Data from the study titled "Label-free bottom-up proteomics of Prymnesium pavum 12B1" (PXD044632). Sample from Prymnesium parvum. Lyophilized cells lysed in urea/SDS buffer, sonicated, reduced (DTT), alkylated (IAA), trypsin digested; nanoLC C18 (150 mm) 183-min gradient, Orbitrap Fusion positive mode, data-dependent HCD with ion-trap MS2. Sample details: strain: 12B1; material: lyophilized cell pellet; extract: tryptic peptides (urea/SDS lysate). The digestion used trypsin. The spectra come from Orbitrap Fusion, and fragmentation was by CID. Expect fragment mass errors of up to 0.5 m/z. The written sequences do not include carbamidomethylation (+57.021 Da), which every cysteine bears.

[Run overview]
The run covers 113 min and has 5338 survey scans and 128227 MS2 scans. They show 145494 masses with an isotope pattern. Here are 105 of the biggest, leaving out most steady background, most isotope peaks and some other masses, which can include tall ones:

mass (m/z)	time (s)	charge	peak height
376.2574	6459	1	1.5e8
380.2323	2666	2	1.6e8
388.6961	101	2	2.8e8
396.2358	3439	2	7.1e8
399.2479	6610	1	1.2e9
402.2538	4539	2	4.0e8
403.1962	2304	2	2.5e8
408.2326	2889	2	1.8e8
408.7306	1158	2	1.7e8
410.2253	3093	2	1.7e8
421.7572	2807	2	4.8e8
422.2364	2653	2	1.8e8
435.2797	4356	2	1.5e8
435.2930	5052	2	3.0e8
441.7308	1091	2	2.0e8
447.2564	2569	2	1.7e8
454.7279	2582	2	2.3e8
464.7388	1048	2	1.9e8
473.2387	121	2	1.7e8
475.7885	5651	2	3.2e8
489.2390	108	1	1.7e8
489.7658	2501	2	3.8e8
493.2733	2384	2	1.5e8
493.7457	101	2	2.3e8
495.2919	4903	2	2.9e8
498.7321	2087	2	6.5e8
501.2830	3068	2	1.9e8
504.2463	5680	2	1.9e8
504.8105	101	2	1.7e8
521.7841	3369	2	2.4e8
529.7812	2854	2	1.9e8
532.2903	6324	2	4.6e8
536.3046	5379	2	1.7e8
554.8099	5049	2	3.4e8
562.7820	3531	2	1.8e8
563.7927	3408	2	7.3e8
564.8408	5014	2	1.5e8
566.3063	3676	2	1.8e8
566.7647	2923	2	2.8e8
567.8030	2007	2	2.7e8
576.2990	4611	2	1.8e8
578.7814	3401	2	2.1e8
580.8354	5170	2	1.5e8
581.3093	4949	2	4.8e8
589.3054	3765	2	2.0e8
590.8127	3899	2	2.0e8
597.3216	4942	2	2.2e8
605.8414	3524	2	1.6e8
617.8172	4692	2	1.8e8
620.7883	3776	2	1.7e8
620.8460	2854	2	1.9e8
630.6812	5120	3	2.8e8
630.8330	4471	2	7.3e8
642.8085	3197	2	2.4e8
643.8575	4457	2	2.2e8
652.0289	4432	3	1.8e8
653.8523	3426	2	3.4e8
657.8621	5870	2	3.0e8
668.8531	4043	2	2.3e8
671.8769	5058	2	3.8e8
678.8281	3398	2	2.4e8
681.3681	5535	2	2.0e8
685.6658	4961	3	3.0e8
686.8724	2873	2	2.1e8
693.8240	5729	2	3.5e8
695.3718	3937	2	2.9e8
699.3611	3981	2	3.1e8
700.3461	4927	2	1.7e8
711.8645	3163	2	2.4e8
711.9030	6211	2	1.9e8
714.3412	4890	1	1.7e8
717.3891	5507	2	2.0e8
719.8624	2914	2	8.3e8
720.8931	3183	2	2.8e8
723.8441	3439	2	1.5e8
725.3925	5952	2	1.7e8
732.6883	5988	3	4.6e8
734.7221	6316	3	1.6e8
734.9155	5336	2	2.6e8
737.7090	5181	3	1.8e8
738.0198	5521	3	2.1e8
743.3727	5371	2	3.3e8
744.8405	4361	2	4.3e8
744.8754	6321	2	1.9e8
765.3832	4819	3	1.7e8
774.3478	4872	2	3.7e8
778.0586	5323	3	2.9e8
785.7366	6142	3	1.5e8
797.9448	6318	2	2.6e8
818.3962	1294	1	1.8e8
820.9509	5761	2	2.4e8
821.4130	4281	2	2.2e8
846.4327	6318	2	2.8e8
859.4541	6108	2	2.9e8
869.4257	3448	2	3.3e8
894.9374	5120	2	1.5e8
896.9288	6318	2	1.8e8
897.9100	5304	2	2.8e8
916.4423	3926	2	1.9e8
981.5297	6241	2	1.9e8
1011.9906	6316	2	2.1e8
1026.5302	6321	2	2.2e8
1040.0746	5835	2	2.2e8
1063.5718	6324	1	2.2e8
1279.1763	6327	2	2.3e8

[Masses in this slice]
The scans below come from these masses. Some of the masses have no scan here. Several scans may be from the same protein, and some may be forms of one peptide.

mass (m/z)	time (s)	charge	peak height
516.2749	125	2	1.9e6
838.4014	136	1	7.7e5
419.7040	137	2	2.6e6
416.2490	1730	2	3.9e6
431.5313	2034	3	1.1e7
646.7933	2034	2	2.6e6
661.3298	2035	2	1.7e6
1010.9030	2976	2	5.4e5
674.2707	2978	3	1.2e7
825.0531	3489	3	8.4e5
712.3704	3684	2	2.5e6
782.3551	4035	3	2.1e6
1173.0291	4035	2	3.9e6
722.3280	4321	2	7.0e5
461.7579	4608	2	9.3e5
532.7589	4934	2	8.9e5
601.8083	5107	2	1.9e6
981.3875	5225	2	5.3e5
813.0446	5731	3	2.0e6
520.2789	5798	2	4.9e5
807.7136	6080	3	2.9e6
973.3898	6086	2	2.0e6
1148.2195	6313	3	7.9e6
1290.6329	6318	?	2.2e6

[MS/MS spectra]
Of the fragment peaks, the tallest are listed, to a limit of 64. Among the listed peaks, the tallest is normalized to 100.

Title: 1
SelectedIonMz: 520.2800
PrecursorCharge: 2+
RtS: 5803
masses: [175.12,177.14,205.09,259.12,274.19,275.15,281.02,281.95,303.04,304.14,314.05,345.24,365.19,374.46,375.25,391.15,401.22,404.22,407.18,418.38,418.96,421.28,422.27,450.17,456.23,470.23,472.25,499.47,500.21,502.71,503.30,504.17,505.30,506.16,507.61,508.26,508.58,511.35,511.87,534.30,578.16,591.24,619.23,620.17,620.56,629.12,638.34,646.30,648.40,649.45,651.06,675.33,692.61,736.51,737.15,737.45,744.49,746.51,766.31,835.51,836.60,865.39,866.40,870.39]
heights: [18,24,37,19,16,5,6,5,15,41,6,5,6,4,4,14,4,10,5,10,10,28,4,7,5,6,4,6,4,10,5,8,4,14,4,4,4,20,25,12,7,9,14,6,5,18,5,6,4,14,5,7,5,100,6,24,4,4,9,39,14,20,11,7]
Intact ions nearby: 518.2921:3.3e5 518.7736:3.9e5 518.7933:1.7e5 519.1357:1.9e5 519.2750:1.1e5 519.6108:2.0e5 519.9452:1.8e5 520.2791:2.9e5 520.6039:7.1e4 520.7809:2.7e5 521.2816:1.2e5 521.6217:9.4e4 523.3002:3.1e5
First choice: GFVSDLFVR
Assignment confidence: 99%
Also possible: none
From: Uncharacterized protein (AB1Y20_013521, A0AB34IIU8)
Assigned peaks: 175.12 = y1; 274.19 = y2; 421.28 = y3; 534.30 = y4; 649.45 = y5; 736.51 = y6; 835.51 = y7; 418.38 = y7^2; 205.09 = b2; 304.14 = b3; 391.15 = b4; 506.16 = b5; 619.23 = b6; 766.31 = b7; 865.39 = b8; 404.22 = y3-NH3; 177.14 = a2; 511.35 = p-H2O^2; 422.27 = y3 isotope; 620.17 = b6 isotope; 836.60 = y7 isotope; 866.40 = b8 isotope

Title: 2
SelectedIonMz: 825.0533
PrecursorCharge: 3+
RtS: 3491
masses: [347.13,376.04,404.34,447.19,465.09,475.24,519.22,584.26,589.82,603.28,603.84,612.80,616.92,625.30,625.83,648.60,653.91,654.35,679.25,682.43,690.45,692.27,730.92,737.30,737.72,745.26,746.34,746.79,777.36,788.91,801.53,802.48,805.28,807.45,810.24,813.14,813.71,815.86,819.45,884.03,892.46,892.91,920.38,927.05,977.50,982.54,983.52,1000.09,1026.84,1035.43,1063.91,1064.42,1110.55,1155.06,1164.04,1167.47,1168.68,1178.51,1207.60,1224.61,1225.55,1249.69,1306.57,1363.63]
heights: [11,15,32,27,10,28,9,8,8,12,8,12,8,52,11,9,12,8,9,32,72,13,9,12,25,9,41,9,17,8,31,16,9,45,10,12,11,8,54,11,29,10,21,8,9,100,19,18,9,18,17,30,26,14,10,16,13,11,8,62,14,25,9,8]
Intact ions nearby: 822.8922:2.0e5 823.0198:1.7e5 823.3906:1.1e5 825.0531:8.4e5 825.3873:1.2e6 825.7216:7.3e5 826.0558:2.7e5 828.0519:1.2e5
First choice: KASGANYDLGSNAGGQYESQAGSIK
Assignment confidence: 99%
Also possible: none
From: ADF-H domain-containing protein (AB1Y20_016788, A0AB34IB35)
Assigned peaks: 347.13 = y3; 404.34 = y4; 475.24 = y5; 603.28 = y6; 690.45 = y7; 819.45 = y8; 982.54 = y9; 1110.55 = y10; 1167.47 = y11; 1224.61 = y12; 612.80 = y12^2; 648.60 = y13^2; 777.36 = y16^2; 692.27 = b7; 807.45 = b8; 920.38 = b9; 977.50 = b10; 1178.51 = b12; 589.82 = b12^2; 1249.69 = b13; 625.30 = b13^2; 1306.57 = b14; 653.91 = b14^2; 1363.63 = b15; 682.43 = b15^2; 746.34 = b16^2; 1000.09 = b20^2; 1035.43 = b21^2; 1063.91 = b22^2; 1207.60 = y12-NH3; 927.05 = b19-H2O^2; 1155.06 = b24-H2O^2; 892.46 = b18^2 or a9; 1164.04 = b24^2 or y24-H2O^2; 983.52 = y9 isotope; 1225.55 = y12 isotope

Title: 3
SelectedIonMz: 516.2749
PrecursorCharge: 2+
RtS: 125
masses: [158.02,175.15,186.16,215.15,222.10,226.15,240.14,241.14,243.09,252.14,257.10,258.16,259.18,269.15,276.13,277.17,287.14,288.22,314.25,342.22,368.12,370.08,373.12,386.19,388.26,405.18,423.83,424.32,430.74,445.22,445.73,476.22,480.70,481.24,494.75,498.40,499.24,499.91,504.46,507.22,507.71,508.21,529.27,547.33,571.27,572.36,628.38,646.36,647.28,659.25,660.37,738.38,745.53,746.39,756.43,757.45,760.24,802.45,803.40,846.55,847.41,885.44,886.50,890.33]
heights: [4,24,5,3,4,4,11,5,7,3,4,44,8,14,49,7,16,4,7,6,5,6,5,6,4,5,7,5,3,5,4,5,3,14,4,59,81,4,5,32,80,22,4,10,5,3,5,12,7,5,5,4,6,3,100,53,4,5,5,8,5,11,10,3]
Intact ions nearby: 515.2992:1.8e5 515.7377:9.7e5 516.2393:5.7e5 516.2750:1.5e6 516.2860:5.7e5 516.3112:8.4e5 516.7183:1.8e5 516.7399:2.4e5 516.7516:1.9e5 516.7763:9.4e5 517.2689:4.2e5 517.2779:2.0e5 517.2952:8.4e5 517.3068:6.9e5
First choice: ANTVVRDEK
Assignment confidence: 99%
Also possible: none
From: ADF-H domain-containing protein (AB1Y20_016788, A0AB34IB35)
Assigned peaks: 276.13 = y2; 547.33 = y4; 646.36 = y5; 745.53 = y6; 846.55 = y7; 481.24 = y8^2; 186.16 = b2; 287.14 = b3; 386.19 = b4; 756.43 = b7; 885.44 = b8; 258.16 = y2-H2O; 529.27 = y4-H2O; 628.38 = y5-H2O; 269.15 = b3-H2O; 368.12 = b4-H2O; 738.38 = b7-H2O; 158.02 = a2; 507.71 = p-H2O^2; 647.28 = y5 isotope; 746.39 = y6 isotope; 757.45 = b7 isotope; 847.41 = y7 isotope

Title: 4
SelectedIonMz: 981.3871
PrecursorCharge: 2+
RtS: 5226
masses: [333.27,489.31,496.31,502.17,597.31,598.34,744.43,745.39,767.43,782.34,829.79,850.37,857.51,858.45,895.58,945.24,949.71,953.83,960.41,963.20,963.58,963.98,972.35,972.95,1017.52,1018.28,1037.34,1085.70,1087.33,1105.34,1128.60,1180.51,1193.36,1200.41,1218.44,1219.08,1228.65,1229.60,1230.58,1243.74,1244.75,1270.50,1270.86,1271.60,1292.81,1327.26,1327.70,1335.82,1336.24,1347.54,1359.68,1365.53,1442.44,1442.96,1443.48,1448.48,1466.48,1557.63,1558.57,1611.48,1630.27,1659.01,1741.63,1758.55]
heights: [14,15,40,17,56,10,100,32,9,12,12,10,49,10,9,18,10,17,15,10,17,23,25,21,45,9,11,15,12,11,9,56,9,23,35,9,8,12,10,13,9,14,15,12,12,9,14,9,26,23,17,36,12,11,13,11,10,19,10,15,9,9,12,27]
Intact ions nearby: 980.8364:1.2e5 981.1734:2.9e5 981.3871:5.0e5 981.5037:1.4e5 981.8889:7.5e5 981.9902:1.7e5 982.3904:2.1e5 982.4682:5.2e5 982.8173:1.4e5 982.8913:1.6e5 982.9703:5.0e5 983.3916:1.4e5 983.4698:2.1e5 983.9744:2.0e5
First choice: SDTTDDM(+15.99)YCIFTYEGK
Assignment confidence: 99%
Also possible: none
From: ADF-H domain-containing protein (AB1Y20_016788, A0AB34IB35)
Assigned peaks: 333.27 = y3; 496.31 = y4; 597.31 = y5; 744.43 = y6; 857.51 = y7; 1017.52 = y8; 1180.51 = y9; 1327.70 = y10; 1557.63 = y12; 829.79 = y13^2; 782.34 = b7; 945.24 = b8; 1105.34 = b9; 1218.44 = b10; 1365.53 = b11; 1466.48 = b12; 1758.55 = b14; 502.17 = b5-H2O; 1087.33 = b9-H2O; 1200.41 = b10-H2O; 1347.54 = b11-H2O; 1448.48 = b12-H2O; 972.35 = p-H2O^2; 598.34 = y5 isotope; 745.39 = y6 isotope; 858.45 = y7 isotope; 1558.57 = y12 isotope

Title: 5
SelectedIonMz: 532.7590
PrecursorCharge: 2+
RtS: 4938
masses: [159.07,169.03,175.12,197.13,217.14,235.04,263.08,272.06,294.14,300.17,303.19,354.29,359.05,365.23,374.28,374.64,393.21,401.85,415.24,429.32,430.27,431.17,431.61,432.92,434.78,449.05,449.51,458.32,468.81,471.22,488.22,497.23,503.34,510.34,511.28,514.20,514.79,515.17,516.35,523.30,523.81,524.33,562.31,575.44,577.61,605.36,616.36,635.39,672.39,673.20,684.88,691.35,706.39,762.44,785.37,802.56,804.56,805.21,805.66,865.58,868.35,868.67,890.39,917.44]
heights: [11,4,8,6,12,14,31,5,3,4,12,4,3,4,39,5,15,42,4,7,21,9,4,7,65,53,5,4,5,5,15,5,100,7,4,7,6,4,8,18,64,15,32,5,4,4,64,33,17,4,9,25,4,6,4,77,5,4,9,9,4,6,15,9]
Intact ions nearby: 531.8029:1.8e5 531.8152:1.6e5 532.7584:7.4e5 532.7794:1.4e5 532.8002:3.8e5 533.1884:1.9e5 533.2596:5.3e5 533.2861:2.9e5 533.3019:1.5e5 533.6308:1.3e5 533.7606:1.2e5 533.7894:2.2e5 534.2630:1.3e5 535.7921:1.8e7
First choice: FDWLEAQR
Assignment confidence: 99%
Also possible: none
From: Plastid lipid-associated protein/fibrillin conserved domain-containing protein (AB1Y20_016017, A0AB34K1W7)
Assigned peaks: 175.12 = y1; 303.19 = y2; 374.28 = y3; 503.34 = y4; 616.36 = y5; 802.56 = y6; 401.85 = y6^2; 917.44 = y7; 263.08 = b2; 449.05 = b3; 562.31 = b4; 691.35 = b5; 762.44 = b6; 890.39 = b7; 785.37 = y6-NH3; 235.04 = a2; 523.81 = p-H2O^2; 159.07 = W immonium

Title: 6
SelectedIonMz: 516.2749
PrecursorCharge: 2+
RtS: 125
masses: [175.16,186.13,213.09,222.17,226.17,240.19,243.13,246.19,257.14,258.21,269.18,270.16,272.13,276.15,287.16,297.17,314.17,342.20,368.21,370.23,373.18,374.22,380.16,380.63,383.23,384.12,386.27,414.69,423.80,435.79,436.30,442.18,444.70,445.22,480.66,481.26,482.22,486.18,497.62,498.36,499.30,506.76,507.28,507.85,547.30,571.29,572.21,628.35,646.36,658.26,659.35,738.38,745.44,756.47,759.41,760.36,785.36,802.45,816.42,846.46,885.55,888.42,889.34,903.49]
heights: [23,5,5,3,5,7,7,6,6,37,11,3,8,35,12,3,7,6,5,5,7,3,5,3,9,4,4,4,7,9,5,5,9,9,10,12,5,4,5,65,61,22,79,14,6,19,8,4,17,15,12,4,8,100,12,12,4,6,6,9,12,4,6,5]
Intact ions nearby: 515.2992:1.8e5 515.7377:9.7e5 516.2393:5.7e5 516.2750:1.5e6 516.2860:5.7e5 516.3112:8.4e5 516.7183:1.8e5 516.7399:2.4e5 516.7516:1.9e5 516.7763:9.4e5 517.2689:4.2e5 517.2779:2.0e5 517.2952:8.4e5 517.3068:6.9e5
Same precursor as scan 3 and at about the same time. Shared peaks include that scan's b4, b7, b8, y2, y4, y5, y6 and y7.
First choice: ANTVVRDEK
Assignment confidence: 99%
Also possible: none
From: ADF-H domain-containing protein (AB1Y20_016788, A0AB34IB35)
Assigned peaks: 276.15 = y2; 547.30 = y4; 646.36 = y5; 745.44 = y6; 846.46 = y7; 423.80 = y7^2; 186.13 = b2; 287.16 = b3; 386.27 = b4; 756.47 = b7; 885.55 = b8; 258.21 = y2-H2O; 628.35 = y5-H2O; 269.18 = b3-H2O; 368.21 = b4-H2O; 738.38 = b7-H2O; 507.28 = p-H2O^2

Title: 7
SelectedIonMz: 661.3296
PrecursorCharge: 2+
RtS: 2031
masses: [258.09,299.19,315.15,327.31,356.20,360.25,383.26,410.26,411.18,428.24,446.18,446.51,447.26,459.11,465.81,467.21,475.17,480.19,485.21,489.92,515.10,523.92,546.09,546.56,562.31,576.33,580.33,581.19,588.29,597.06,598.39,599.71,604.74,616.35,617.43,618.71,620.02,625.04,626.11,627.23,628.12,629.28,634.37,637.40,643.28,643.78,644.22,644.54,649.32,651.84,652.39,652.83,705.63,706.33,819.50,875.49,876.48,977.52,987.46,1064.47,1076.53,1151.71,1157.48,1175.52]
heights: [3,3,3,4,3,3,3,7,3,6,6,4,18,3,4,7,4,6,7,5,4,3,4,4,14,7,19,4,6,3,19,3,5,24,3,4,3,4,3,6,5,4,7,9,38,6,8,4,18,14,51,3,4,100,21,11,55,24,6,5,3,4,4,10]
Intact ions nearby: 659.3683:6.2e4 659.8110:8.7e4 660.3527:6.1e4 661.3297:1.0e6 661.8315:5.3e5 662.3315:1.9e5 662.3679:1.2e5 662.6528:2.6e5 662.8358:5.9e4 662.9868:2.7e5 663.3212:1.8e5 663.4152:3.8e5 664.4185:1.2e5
First choice: IGSSTGLGSDSNVK
Assignment confidence: 99%
Also possible: none
From: Plastid lipid-associated protein/fibrillin conserved domain-containing protein (AB1Y20_016017, A0AB34K1W7)
Assigned peaks: 360.25 = y3; 447.26 = y4; 562.31 = y5; 649.32 = y6; 706.33 = y7; 819.50 = y8; 410.26 = y8^2; 876.48 = y9; 977.52 = y10; 1064.47 = y11; 1151.71 = y12; 576.33 = y12^2; 258.09 = b3; 446.18 = b5; 616.35 = b7; 875.49 = b10; 1076.53 = b12; 1175.52 = b13; 327.31 = b4-H2O; 428.24 = b5-H2O; 485.21 = b6-H2O; 598.39 = b7-H2O; 1157.48 = b13-H2O; 475.17 = a6; 652.39 = p-H2O^2; 617.43 = b7 isotope

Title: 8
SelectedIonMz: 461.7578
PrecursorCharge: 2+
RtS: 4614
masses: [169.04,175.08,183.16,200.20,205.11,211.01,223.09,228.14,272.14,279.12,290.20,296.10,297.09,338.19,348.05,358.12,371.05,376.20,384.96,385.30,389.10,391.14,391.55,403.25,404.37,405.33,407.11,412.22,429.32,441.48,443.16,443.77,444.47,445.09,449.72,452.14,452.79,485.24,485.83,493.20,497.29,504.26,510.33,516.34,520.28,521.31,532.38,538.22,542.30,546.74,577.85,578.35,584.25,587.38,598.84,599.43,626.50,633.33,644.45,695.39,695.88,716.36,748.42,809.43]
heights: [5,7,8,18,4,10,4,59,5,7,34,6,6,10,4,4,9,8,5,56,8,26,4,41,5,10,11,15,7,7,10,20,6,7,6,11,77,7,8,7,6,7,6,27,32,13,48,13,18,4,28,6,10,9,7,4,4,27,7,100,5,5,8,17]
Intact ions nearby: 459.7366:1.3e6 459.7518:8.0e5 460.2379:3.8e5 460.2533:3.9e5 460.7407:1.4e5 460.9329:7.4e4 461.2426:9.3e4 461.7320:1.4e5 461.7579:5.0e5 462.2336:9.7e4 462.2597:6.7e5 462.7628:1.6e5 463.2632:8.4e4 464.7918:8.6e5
First choice: INYFPIR
Assignment confidence: 99%
Also possible: none
From: Plastid lipid-associated protein/fibrillin conserved domain-containing protein (AB1Y20_016017, A0AB34K1W7)
Assigned peaks: 175.08 = y1; 385.30 = y3; 532.38 = y4; 695.39 = y5; 809.43 = y6; 405.33 = y6^2; 228.14 = b2; 391.14 = b3; 538.22 = b4; 748.42 = b6; 520.28 = b4-H2O; 200.20 = a2; 452.79 = p-H2O^2; 521.31 = b4-H2O isotope

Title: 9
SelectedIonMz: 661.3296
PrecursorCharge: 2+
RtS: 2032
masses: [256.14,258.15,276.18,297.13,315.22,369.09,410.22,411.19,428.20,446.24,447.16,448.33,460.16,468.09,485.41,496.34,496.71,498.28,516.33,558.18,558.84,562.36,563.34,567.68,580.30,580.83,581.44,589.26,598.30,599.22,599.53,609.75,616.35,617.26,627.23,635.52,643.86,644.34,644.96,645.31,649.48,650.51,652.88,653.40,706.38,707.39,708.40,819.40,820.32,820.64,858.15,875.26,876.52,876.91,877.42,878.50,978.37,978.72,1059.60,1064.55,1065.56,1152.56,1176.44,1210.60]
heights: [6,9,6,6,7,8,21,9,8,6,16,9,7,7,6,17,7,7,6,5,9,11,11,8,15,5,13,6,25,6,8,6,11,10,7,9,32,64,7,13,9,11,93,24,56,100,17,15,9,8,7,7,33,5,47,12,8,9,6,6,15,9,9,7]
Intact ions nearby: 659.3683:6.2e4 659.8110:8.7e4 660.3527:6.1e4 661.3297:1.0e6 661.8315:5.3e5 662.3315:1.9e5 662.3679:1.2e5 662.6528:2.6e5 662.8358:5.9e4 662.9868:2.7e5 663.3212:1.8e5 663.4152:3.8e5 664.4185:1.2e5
Same precursor as scan 7 and at about the same time. Recurring here: that scan's y4, y5, y6, y7, y8, y8^2, y9 and y11.
First choice: IGSSTGLGSDSNVK
Assignment confidence: 99%
Also possible: none
From: Plastid lipid-associated protein/fibrillin conserved domain-containing protein (AB1Y20_016017, A0AB34K1W7)
Assigned peaks: 447.16 = y4; 562.36 = y5; 649.48 = y6; 706.38 = y7; 819.40 = y8; 410.22 = y8^2; 876.52 = y9; 1064.55 = y11; 258.15 = b3; 446.24 = b5; 616.35 = b7; 428.20 = b5-H2O; 598.30 = b7-H2O; 1059.60 = b12-NH3; 599.22 = b7-H2O isotope; 820.32 = y8 isotope

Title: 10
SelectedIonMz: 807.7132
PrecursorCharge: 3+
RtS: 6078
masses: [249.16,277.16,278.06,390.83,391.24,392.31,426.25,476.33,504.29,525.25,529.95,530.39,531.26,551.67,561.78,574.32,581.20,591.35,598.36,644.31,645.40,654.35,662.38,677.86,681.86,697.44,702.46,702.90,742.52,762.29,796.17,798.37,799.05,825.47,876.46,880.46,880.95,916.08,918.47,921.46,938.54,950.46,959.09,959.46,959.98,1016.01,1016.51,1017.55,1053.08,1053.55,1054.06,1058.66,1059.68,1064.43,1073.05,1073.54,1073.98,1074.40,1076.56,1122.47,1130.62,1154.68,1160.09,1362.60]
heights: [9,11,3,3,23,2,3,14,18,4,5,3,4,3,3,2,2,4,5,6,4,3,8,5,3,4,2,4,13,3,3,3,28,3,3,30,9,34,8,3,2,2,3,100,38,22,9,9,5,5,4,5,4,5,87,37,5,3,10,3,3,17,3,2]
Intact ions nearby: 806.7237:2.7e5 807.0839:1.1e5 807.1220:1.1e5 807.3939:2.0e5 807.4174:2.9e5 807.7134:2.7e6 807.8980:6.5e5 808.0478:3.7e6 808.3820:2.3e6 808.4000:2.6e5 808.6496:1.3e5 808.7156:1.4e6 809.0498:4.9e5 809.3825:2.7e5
First choice: IYNISAYLEDHPGGEEVLMDR
Assignment confidence: 99%
Also possible: none
From: Cytochrome b5 heme-binding domain-containing protein (AB1Y20_009798, A0AB34K5K5)
Assigned peaks: 762.29 = y6; 742.52 = y13^2; 799.05 = y14^2; 880.46 = y15^2; 916.08 = y16^2; 959.46 = y17^2; 1016.01 = y18^2; 1073.05 = y19^2; 1154.68 = y20^2; 277.16 = b2; 391.24 = b3; 504.29 = b4; 591.35 = b5; 662.38 = b6; 825.47 = b7; 938.54 = b8; 574.32 = b5-NH3; 644.31 = b6-H2O; 921.46 = b8-NH3; 249.16 = a2; 476.33 = a4; 392.31 = b3 isotope

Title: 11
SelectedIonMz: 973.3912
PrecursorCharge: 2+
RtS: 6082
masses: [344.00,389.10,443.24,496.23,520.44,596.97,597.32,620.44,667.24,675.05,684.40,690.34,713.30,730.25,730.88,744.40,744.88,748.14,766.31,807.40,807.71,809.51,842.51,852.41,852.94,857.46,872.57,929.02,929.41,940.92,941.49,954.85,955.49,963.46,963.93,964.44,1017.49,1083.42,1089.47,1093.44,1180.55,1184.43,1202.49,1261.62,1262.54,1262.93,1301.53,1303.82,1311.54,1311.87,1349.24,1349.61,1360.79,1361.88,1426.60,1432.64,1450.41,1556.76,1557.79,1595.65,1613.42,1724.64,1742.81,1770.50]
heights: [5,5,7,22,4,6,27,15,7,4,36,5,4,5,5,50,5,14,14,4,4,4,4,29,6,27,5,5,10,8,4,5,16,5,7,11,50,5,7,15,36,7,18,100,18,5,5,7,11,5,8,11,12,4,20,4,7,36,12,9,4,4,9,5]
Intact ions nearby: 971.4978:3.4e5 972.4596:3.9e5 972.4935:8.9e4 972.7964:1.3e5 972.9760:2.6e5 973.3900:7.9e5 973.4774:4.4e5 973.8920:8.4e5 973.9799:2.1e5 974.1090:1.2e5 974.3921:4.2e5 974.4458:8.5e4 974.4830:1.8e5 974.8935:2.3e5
Relative to scan 4, this peptide measures about 15.99 Da lighter. Recurring here: that scan's y4, y5, y6, y7, y8 and y9. Shifted by that mass: that scan's b7 to 766.31, b8 to 929.41, b9 to 1089.47, b10 to 1202.49, b11 to 1349.61.
First choice: SDTTDDMYCIFTYEGK
Assignment confidence: 99%
Also possible: none
From: ADF-H domain-containing protein (AB1Y20_016788, A0AB34IB35)
Assigned peaks: 496.23 = y4; 597.32 = y5; 744.40 = y6; 857.46 = y7; 1017.49 = y8; 1180.55 = y9; 1311.54 = y10; 1426.60 = y11; 872.57 = y14^2; 766.31 = b7; 929.41 = b8; 1089.47 = b9; 1202.49 = b10; 1349.61 = b11; 1742.81 = b14; 748.14 = b7-H2O; 1184.43 = b10-H2O; 1432.64 = b12-H2O; 1595.65 = b13-H2O; 1724.64 = b14-H2O; 964.44 = p-H2O^2

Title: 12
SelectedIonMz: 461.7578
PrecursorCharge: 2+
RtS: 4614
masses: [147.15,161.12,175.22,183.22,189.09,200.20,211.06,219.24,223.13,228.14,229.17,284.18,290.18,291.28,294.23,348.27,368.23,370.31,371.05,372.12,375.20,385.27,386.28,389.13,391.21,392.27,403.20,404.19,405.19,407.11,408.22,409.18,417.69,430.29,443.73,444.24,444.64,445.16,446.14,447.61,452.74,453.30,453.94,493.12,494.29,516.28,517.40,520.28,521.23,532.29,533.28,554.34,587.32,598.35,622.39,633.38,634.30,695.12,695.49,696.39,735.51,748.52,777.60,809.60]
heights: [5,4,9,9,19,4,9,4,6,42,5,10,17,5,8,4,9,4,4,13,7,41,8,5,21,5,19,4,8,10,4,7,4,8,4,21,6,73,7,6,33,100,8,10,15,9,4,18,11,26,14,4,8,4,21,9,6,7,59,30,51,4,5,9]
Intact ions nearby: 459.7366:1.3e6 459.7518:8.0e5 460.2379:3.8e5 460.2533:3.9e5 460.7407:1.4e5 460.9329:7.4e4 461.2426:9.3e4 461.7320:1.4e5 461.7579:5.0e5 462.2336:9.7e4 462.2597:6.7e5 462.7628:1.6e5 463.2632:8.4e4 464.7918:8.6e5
The same precursor as scan 8 and at about the same time. Shared peaks include scan 8's b2, b3, b6, y1, y3, y4, y5 and y6^2.
First choice: INYFPIR
Assignment confidence: 98%
Also possible: none
From: Plastid lipid-associated protein/fibrillin conserved domain-containing protein (AB1Y20_016017, A0AB34K1W7)
Assigned peaks: 175.22 = y1; 385.27 = y3; 532.29 = y4; 695.49 = y5; 348.27 = y5^2; 405.19 = y6^2; 228.14 = b2; 391.21 = b3; 748.52 = b6; 368.23 = y3-NH3; 211.06 = b2-NH3; 520.28 = b4-H2O; 200.20 = a2; 452.74 = p-H2O^2; 386.28 = y3 isotope; 392.27 = b3 isotope; 696.39 = y5 isotope

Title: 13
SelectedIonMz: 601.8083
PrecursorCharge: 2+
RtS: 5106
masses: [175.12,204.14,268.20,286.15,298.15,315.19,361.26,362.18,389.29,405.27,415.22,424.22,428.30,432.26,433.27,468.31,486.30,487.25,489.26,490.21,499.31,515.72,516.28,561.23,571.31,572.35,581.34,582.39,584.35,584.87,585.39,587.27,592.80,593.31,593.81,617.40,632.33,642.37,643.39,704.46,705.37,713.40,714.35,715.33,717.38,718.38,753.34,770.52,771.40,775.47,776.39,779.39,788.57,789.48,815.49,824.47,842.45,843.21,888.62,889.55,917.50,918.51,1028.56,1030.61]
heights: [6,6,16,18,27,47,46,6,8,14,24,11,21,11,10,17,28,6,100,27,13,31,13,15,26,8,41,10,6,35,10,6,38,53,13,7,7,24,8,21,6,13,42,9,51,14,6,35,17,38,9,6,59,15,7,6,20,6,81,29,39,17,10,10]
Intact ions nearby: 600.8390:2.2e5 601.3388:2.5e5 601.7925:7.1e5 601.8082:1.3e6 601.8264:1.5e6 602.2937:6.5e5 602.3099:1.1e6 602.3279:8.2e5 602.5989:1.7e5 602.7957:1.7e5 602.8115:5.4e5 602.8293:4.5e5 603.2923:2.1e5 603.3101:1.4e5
First choice: ATLEALDGAWR
Assignment confidence: 99%
Also possible: none
From: Plastid lipid-associated protein/fibrillin conserved domain-containing protein (AB1Y20_016017, A0AB34K1W7)
Assigned peaks: 175.12 = y1; 361.26 = y2; 432.26 = y3; 489.26 = y4; 717.38 = y6; 788.57 = y7; 917.50 = y8; 1030.61 = y9; 515.72 = y9^2; 286.15 = b3; 415.22 = b4; 486.30 = b5; 714.35 = b7; 842.45 = b9; 1028.56 = b10; 587.27 = y5-NH3; 268.20 = b3-H2O; 468.31 = b5-H2O; 581.34 = b6-H2O; 753.34 = b8-H2O; 824.47 = b9-H2O; 592.80 = p-H2O^2; 362.18 = y2 isotope; 487.25 = b5 isotope; 490.21 = y4 isotope; 582.39 = b6-H2O isotope; 715.33 = b7 isotope; 718.38 = y6 isotope; 789.48 = y7 isotope; 918.51 = y8 isotope

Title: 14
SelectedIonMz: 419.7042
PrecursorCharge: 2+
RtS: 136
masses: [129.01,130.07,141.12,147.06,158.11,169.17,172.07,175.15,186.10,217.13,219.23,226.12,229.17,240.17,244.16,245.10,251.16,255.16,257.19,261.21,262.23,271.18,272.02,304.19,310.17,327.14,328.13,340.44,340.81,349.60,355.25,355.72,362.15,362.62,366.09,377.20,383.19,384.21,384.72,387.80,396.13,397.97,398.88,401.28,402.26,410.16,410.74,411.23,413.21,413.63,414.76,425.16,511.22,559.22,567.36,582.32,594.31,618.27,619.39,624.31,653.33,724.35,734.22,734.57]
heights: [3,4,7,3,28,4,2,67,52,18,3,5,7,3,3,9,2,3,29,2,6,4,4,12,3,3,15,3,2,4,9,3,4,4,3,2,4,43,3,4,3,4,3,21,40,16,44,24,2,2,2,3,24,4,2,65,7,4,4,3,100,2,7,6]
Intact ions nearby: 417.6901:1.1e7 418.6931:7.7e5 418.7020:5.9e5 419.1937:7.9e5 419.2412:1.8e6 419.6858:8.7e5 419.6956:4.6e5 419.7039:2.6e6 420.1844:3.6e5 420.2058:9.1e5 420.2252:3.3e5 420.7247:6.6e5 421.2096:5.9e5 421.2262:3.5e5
First choice: NAAASNYK
Assignment confidence: 95%
Also possible: none
From: ADF-H domain-containing protein (AB1Y20_016788, A0AB34IB35)
Assigned peaks: 147.06 = y1; 511.22 = y4; 582.32 = y5; 653.33 = y6; 724.35 = y7; 186.10 = b2; 257.19 = b3; 328.13 = b4; 130.07 = y1-NH3; 240.17 = b3-NH3; 158.11 = a2; 229.17 = a3; 410.74 = p-H2O^2

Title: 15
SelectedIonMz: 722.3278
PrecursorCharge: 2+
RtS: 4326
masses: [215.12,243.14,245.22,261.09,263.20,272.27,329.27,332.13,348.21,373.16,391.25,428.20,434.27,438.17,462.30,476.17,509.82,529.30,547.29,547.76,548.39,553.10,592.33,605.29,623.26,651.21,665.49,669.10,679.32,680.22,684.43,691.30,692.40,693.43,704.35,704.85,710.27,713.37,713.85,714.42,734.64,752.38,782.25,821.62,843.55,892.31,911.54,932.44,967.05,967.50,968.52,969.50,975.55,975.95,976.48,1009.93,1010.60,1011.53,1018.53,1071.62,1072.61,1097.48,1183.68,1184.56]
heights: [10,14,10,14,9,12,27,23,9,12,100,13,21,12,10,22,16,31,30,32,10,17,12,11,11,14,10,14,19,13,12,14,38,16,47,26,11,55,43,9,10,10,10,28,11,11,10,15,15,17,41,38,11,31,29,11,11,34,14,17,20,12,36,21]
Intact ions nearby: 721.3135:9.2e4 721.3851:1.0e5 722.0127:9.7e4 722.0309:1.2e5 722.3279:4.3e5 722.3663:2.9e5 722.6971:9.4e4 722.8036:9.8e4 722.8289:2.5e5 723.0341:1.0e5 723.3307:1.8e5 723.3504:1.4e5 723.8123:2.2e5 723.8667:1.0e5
First choice: MESGAFEYTVGPR
Assignment confidence: 99%
Also possible: none
From: MAGE domain-containing protein (AB1Y20_006420, A0AB34J4Q7)
Assigned peaks: 272.27 = y2; 329.27 = y3; 428.20 = y4; 529.30 = y5; 692.40 = y6; 968.52 = y8; 1183.68 = y11; 592.33 = y11^2; 261.09 = b2; 348.21 = b3; 476.17 = b5; 623.26 = b6; 752.38 = b7; 243.14 = b2-H2O; 605.29 = b6-H2O; 1097.48 = b10-H2O; 713.37 = p-H2O^2; 693.43 = y6 isotope; 1184.56 = y11 isotope

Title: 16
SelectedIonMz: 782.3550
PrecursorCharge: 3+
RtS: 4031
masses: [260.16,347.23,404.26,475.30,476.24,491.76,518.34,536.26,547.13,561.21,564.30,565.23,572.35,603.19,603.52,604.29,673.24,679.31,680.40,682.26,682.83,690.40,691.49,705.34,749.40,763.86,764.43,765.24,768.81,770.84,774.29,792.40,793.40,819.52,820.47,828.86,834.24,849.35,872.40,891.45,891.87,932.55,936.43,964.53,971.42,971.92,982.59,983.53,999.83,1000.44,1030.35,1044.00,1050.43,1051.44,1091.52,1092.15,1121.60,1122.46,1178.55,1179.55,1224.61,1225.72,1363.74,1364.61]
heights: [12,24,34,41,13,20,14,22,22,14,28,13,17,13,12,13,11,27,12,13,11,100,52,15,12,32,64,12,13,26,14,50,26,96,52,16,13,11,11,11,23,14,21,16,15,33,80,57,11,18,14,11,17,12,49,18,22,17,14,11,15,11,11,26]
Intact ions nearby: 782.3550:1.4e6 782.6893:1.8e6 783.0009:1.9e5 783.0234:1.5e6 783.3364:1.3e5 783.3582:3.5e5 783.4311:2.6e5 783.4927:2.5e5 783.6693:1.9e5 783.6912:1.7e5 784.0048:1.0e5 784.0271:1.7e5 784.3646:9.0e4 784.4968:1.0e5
Compared with scan 2, the neutral mass is about 128.09 Da lighter. Shared peaks include that scan's y3, y4, y5, y6, y7, y8, y9 and y12. Moved by the same mass: that scan's b7 to 564.30 (b6 here), b8 to 679.31 (b7 here), b9 to 792.40 (b8 here), b10 to 849.35 (b9 here), b12 to 1050.43 (b11 here).
First choice: ASGANYDLGSNAGGQYESQAGSIK
Assignment confidence: 99%
Also possible: none
From: ADF-H domain-containing protein (AB1Y20_016788, A0AB34IB35)
Assigned peaks: 260.16 = y2; 347.23 = y3; 404.26 = y4; 475.30 = y5; 603.52 = y6; 690.40 = y7; 819.52 = y8; 982.59 = y9; 491.76 = y9^2; 1224.61 = y12; 705.34 = y14^2; 834.24 = y17^2; 891.45 = y18^2; 1030.35 = y20^2; 564.30 = b6; 679.31 = b7; 792.40 = b8; 849.35 = b9; 936.43 = b10; 1050.43 = b11; 1121.60 = b12; 561.21 = b12^2; 1178.55 = b13; 1363.74 = b15; 682.26 = b15^2; 763.86 = b16^2; 971.42 = b20^2; 999.83 = b21^2; 774.29 = b8-H2O; 536.26 = a6; 476.24 = y5 isotope; 565.23 = b6 isotope; 680.40 = b7 isotope; 691.49 = y7 isotope; 793.40 = b8 isotope; 820.47 = y8 isotope; 983.53 = y9 isotope; 1051.44 = b11 isotope; 1122.46 = b12 isotope; 1179.55 = b13 isotope; 1225.72 = y12 isotope

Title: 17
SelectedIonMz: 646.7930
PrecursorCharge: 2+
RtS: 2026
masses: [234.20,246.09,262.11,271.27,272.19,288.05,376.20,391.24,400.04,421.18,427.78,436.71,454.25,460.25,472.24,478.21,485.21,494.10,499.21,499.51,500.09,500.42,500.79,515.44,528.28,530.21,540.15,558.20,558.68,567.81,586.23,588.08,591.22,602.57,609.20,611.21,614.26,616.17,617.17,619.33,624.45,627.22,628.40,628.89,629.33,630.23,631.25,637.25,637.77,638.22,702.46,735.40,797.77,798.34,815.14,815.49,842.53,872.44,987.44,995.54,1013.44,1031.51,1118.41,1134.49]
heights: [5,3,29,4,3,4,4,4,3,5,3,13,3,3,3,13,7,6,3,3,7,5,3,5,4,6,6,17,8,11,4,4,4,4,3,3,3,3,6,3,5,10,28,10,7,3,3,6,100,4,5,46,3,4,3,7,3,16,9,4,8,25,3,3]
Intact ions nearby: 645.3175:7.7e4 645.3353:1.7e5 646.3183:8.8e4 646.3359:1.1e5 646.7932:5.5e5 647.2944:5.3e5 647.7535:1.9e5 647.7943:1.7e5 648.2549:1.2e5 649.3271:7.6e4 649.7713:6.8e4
First choice: GTFDHSGLSESR
Assignment confidence: 99%
Also possible: none
From: Uncharacterized protein (AB1Y20_019716, A0AB34JVQ6)
Assigned peaks: 262.11 = y2; 391.24 = y3; 478.21 = y4; 735.40 = y7; 872.44 = y8; 436.71 = y8^2; 987.44 = y9; 1134.49 = y10; 567.81 = y10^2; 421.18 = b4; 558.20 = b5; 815.49 = b8; 1031.51 = b10; 1118.41 = b11; 460.25 = y4-H2O; 540.15 = b5-H2O; 627.22 = b6-H2O; 1013.44 = b10-H2O; 530.21 = a5; 637.77 = p-H2O^2

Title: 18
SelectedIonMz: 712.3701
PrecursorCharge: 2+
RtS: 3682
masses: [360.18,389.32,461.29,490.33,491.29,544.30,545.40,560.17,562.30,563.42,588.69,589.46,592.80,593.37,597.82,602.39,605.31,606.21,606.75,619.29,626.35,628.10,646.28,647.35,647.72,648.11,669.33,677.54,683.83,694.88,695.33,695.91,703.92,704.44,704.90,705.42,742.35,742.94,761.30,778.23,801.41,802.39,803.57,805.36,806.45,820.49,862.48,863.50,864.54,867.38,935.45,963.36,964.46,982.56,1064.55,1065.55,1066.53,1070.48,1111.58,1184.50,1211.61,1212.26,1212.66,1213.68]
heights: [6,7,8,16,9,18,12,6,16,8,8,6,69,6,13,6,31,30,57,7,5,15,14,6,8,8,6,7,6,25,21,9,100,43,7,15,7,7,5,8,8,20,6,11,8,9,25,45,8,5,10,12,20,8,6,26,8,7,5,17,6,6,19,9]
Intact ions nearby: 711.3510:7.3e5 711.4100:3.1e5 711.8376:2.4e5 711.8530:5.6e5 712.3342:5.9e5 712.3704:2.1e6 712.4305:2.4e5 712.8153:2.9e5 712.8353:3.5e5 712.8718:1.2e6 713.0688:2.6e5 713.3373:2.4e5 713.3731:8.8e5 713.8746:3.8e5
First choice: LVFTTGTVDTQNK
Assignment confidence: 99%
Also possible: none
From: Plastid lipid-associated protein/fibrillin conserved domain-containing protein (AB1Y20_016017, A0AB34K1W7)
Assigned peaks: 389.32 = y3; 490.33 = y4; 605.31 = y5; 704.44 = y6; 805.36 = y7; 862.48 = y8; 963.36 = y9; 1064.55 = y10; 1211.61 = y11; 606.75 = y11^2; 360.18 = b3; 461.29 = b4; 562.30 = b5; 619.29 = b6; 544.30 = b5-H2O; 801.41 = b8-H2O

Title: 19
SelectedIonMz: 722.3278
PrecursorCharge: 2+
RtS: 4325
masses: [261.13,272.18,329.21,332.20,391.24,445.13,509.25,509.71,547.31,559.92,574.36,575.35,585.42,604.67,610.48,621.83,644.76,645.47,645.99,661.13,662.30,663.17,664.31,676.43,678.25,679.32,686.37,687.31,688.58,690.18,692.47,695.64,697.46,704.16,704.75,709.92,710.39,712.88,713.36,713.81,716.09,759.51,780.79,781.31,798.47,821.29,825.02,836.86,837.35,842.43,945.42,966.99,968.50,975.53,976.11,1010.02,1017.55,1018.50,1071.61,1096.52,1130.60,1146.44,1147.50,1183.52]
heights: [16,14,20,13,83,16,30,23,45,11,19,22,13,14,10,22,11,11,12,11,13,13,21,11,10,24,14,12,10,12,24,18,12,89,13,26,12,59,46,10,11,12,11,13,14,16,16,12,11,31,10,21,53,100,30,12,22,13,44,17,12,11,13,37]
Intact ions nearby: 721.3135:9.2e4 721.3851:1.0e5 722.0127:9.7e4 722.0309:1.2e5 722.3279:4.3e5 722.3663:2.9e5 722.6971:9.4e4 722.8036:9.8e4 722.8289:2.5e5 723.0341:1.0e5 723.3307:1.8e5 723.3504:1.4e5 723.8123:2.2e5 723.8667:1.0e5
The same precursor as scan 15 and at about the same time. Shared peaks include scan 15's b2, y2, y3, y6, y8 and y11.
First choice: MESGAFEYTVGPR
Assignment confidence: 90%
Also possible: none
From: MAGE domain-containing protein (AB1Y20_006420, A0AB34J4Q7)
Assigned peaks: 272.18 = y2; 329.21 = y3; 692.47 = y6; 821.29 = y7; 968.50 = y8; 1096.52 = y10; 1183.52 = y11; 261.13 = b2; 712.88 = p-H2O^2

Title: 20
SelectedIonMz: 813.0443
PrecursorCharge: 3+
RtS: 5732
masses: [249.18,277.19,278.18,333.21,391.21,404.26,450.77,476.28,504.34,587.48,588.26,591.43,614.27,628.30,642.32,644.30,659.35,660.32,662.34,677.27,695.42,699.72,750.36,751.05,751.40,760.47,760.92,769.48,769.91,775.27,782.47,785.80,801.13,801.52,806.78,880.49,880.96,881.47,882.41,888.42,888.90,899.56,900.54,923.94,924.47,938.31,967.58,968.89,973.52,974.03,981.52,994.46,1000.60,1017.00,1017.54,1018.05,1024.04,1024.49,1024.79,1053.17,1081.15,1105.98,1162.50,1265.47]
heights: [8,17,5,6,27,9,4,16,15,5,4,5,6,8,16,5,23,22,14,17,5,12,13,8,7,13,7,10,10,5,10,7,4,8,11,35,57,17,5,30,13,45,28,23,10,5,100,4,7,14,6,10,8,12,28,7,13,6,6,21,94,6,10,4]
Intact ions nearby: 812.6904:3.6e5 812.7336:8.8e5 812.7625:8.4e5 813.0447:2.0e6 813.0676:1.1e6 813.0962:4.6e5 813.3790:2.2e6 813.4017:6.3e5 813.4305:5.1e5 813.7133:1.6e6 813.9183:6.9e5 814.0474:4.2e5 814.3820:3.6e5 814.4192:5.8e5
Against scan 10, the neutral mass is about 15.99 Da heavier. Shared peaks include that scan's b2, b3, b4, b5 and b6. Shifted by that mass, divided by the ion's charge: that scan's y13^2 to 750.36, y14^2 to 806.78, y15^2 to 888.42, y16^2 to 923.94, y17^2 to 967.58.
First choice: IYNISAYLEDHPGGEEVLM(+15.99)DR
Assignment confidence: 99%
Also possible: none
From: Cytochrome b5 heme-binding domain-containing protein (AB1Y20_009798, A0AB34K5K5)
Assigned peaks: 628.30 = y11^2; 750.36 = y13^2; 806.78 = y14^2; 888.42 = y15^2; 923.94 = y16^2; 967.58 = y17^2; 1024.04 = y18^2; 1081.15 = y19^2; 1162.50 = y20^2; 277.19 = b2; 391.21 = b3; 504.34 = b4; 591.43 = b5; 662.34 = b6; 760.47 = y6-H2O; 644.30 = b6-H2O; 249.18 = a2; 476.28 = a4

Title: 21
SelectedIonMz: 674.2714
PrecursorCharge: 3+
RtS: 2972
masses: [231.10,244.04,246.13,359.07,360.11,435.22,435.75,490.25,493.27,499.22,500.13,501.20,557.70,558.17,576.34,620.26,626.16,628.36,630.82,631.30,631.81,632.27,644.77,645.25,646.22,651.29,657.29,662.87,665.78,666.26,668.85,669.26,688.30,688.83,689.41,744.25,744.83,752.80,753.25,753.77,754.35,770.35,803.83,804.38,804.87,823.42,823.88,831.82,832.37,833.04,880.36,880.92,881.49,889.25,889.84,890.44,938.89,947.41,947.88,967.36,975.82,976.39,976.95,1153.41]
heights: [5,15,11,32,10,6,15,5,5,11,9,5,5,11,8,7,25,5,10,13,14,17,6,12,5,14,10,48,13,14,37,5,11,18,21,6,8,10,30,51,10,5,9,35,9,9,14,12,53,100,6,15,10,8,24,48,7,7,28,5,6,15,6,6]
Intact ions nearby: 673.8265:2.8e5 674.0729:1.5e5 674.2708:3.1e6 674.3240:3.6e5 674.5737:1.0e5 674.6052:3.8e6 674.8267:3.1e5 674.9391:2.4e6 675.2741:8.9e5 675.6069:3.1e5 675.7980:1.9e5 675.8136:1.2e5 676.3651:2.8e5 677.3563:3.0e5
First choice: AGDDGTEDFEDVGHSNEAR
Assignment confidence: 99%
Also possible: none
From: Cytochrome b5 heme-binding domain-containing protein (AB1Y20_009798, A0AB34K5K5)
Assigned peaks: 246.13 = y2; 576.34 = y5; 770.35 = y7; 435.22 = y8^2; 630.82 = y11^2; 688.30 = y12^2; 752.80 = y13^2; 803.83 = y14^2; 831.82 = y15^2; 889.84 = y16^2; 631.81 = y17^3; 244.04 = b3; 359.07 = b4; 823.88 = b16^2; 558.17 = y5-H2O; 499.22 = b6-H2O; 628.36 = b7-H2O; 360.11 = b4 isotope

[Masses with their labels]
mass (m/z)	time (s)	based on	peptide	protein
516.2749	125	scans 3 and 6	ANTVVRDEK	ADF-H domain-containing protein (A0AB34IB35)
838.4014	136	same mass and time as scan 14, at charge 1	NAAASNYK	ADF-H domain-containing protein (A0AB34IB35)
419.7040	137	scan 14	NAAASNYK	ADF-H domain-containing protein (A0AB34IB35)
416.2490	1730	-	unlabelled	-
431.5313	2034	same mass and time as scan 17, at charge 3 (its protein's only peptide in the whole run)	GTFDHSGLSESR	Uncharacterized protein (A0AB34JVQ6) (rests on one peptide)
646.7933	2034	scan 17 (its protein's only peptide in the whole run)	GTFDHSGLSESR	Uncharacterized protein (A0AB34JVQ6) (rests on one peptide)
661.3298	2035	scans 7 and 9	IGSSTGLGSDSNVK	Plastid lipid-associated protein/fibrillin conserved domain-containing protein (A0AB34K1W7)
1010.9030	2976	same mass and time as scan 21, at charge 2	AGDDGTEDFEDVGHSNEAR	Cytochrome b5 heme-binding domain-containing protein (A0AB34K5K5)
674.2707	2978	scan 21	AGDDGTEDFEDVGHSNEAR	Cytochrome b5 heme-binding domain-containing protein (A0AB34K5K5)
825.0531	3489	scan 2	KASGANYDLGSNAGGQYESQAGSIK	ADF-H domain-containing protein (A0AB34IB35)
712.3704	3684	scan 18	LVFTTGTVDTQNK	Plastid lipid-associated protein/fibrillin conserved domain-containing protein (A0AB34K1W7)
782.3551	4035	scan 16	ASGANYDLGSNAGGQYESQAGSIK	ADF-H domain-containing protein (A0AB34IB35)
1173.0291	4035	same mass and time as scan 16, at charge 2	ASGANYDLGSNAGGQYESQAGSIK	ADF-H domain-containing protein (A0AB34IB35)
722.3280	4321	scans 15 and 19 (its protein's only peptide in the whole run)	MESGAFEYTVGPR	MAGE domain-containing protein (A0AB34J4Q7) (rests on one peptide)
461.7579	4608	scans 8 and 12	INYFPIR	Plastid lipid-associated protein/fibrillin conserved domain-containing protein (A0AB34K1W7)
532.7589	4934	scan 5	FDWLEAQR	Plastid lipid-associated protein/fibrillin conserved domain-containing protein (A0AB34K1W7)
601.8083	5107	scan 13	ATLEALDGAWR	Plastid lipid-associated protein/fibrillin conserved domain-containing protein (A0AB34K1W7)
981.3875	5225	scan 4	SDTTDDM(+15.99)YCIFTYEGK	ADF-H domain-containing protein (A0AB34IB35)
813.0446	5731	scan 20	IYNISAYLEDHPGGEEVLM(+15.99)DR	Cytochrome b5 heme-binding domain-containing protein (A0AB34K5K5)
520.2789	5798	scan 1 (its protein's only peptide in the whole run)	GFVSDLFVR	Uncharacterized protein (A0AB34IIU8) (rests on one peptide)
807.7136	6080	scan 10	IYNISAYLEDHPGGEEVLMDR	Cytochrome b5 heme-binding domain-containing protein (A0AB34K5K5)
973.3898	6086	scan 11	SDTTDDMYCIFTYEGK	ADF-H domain-containing protein (A0AB34IB35)
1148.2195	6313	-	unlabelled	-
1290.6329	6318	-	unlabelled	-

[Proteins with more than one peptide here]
- Scans 2, 3, 4, 6, 11, 14 and 16: 5 peptides of ADF-H domain-containing protein (AB1Y20_016788, A0AB34IB35). These scans cover residues 61-76, 176-208 and 248-256 of its 372 residues.
- Scans 5, 7, 8, 9, 12, 13 and 18: 5 peptides of Plastid lipid-associated protein/fibrillin conserved domain-containing protein (AB1Y20_016017, A0AB34K1W7). These scans cover residues 97-120, 125-131, 161-168 and 194-207 of its 245 residues.
- Scans 10, 20 and 21: 2 peptides of Cytochrome b5 heme-binding domain-containing protein (AB1Y20_009798, A0AB34K5K5). These scans cover residues 38-77 of its 132 residues.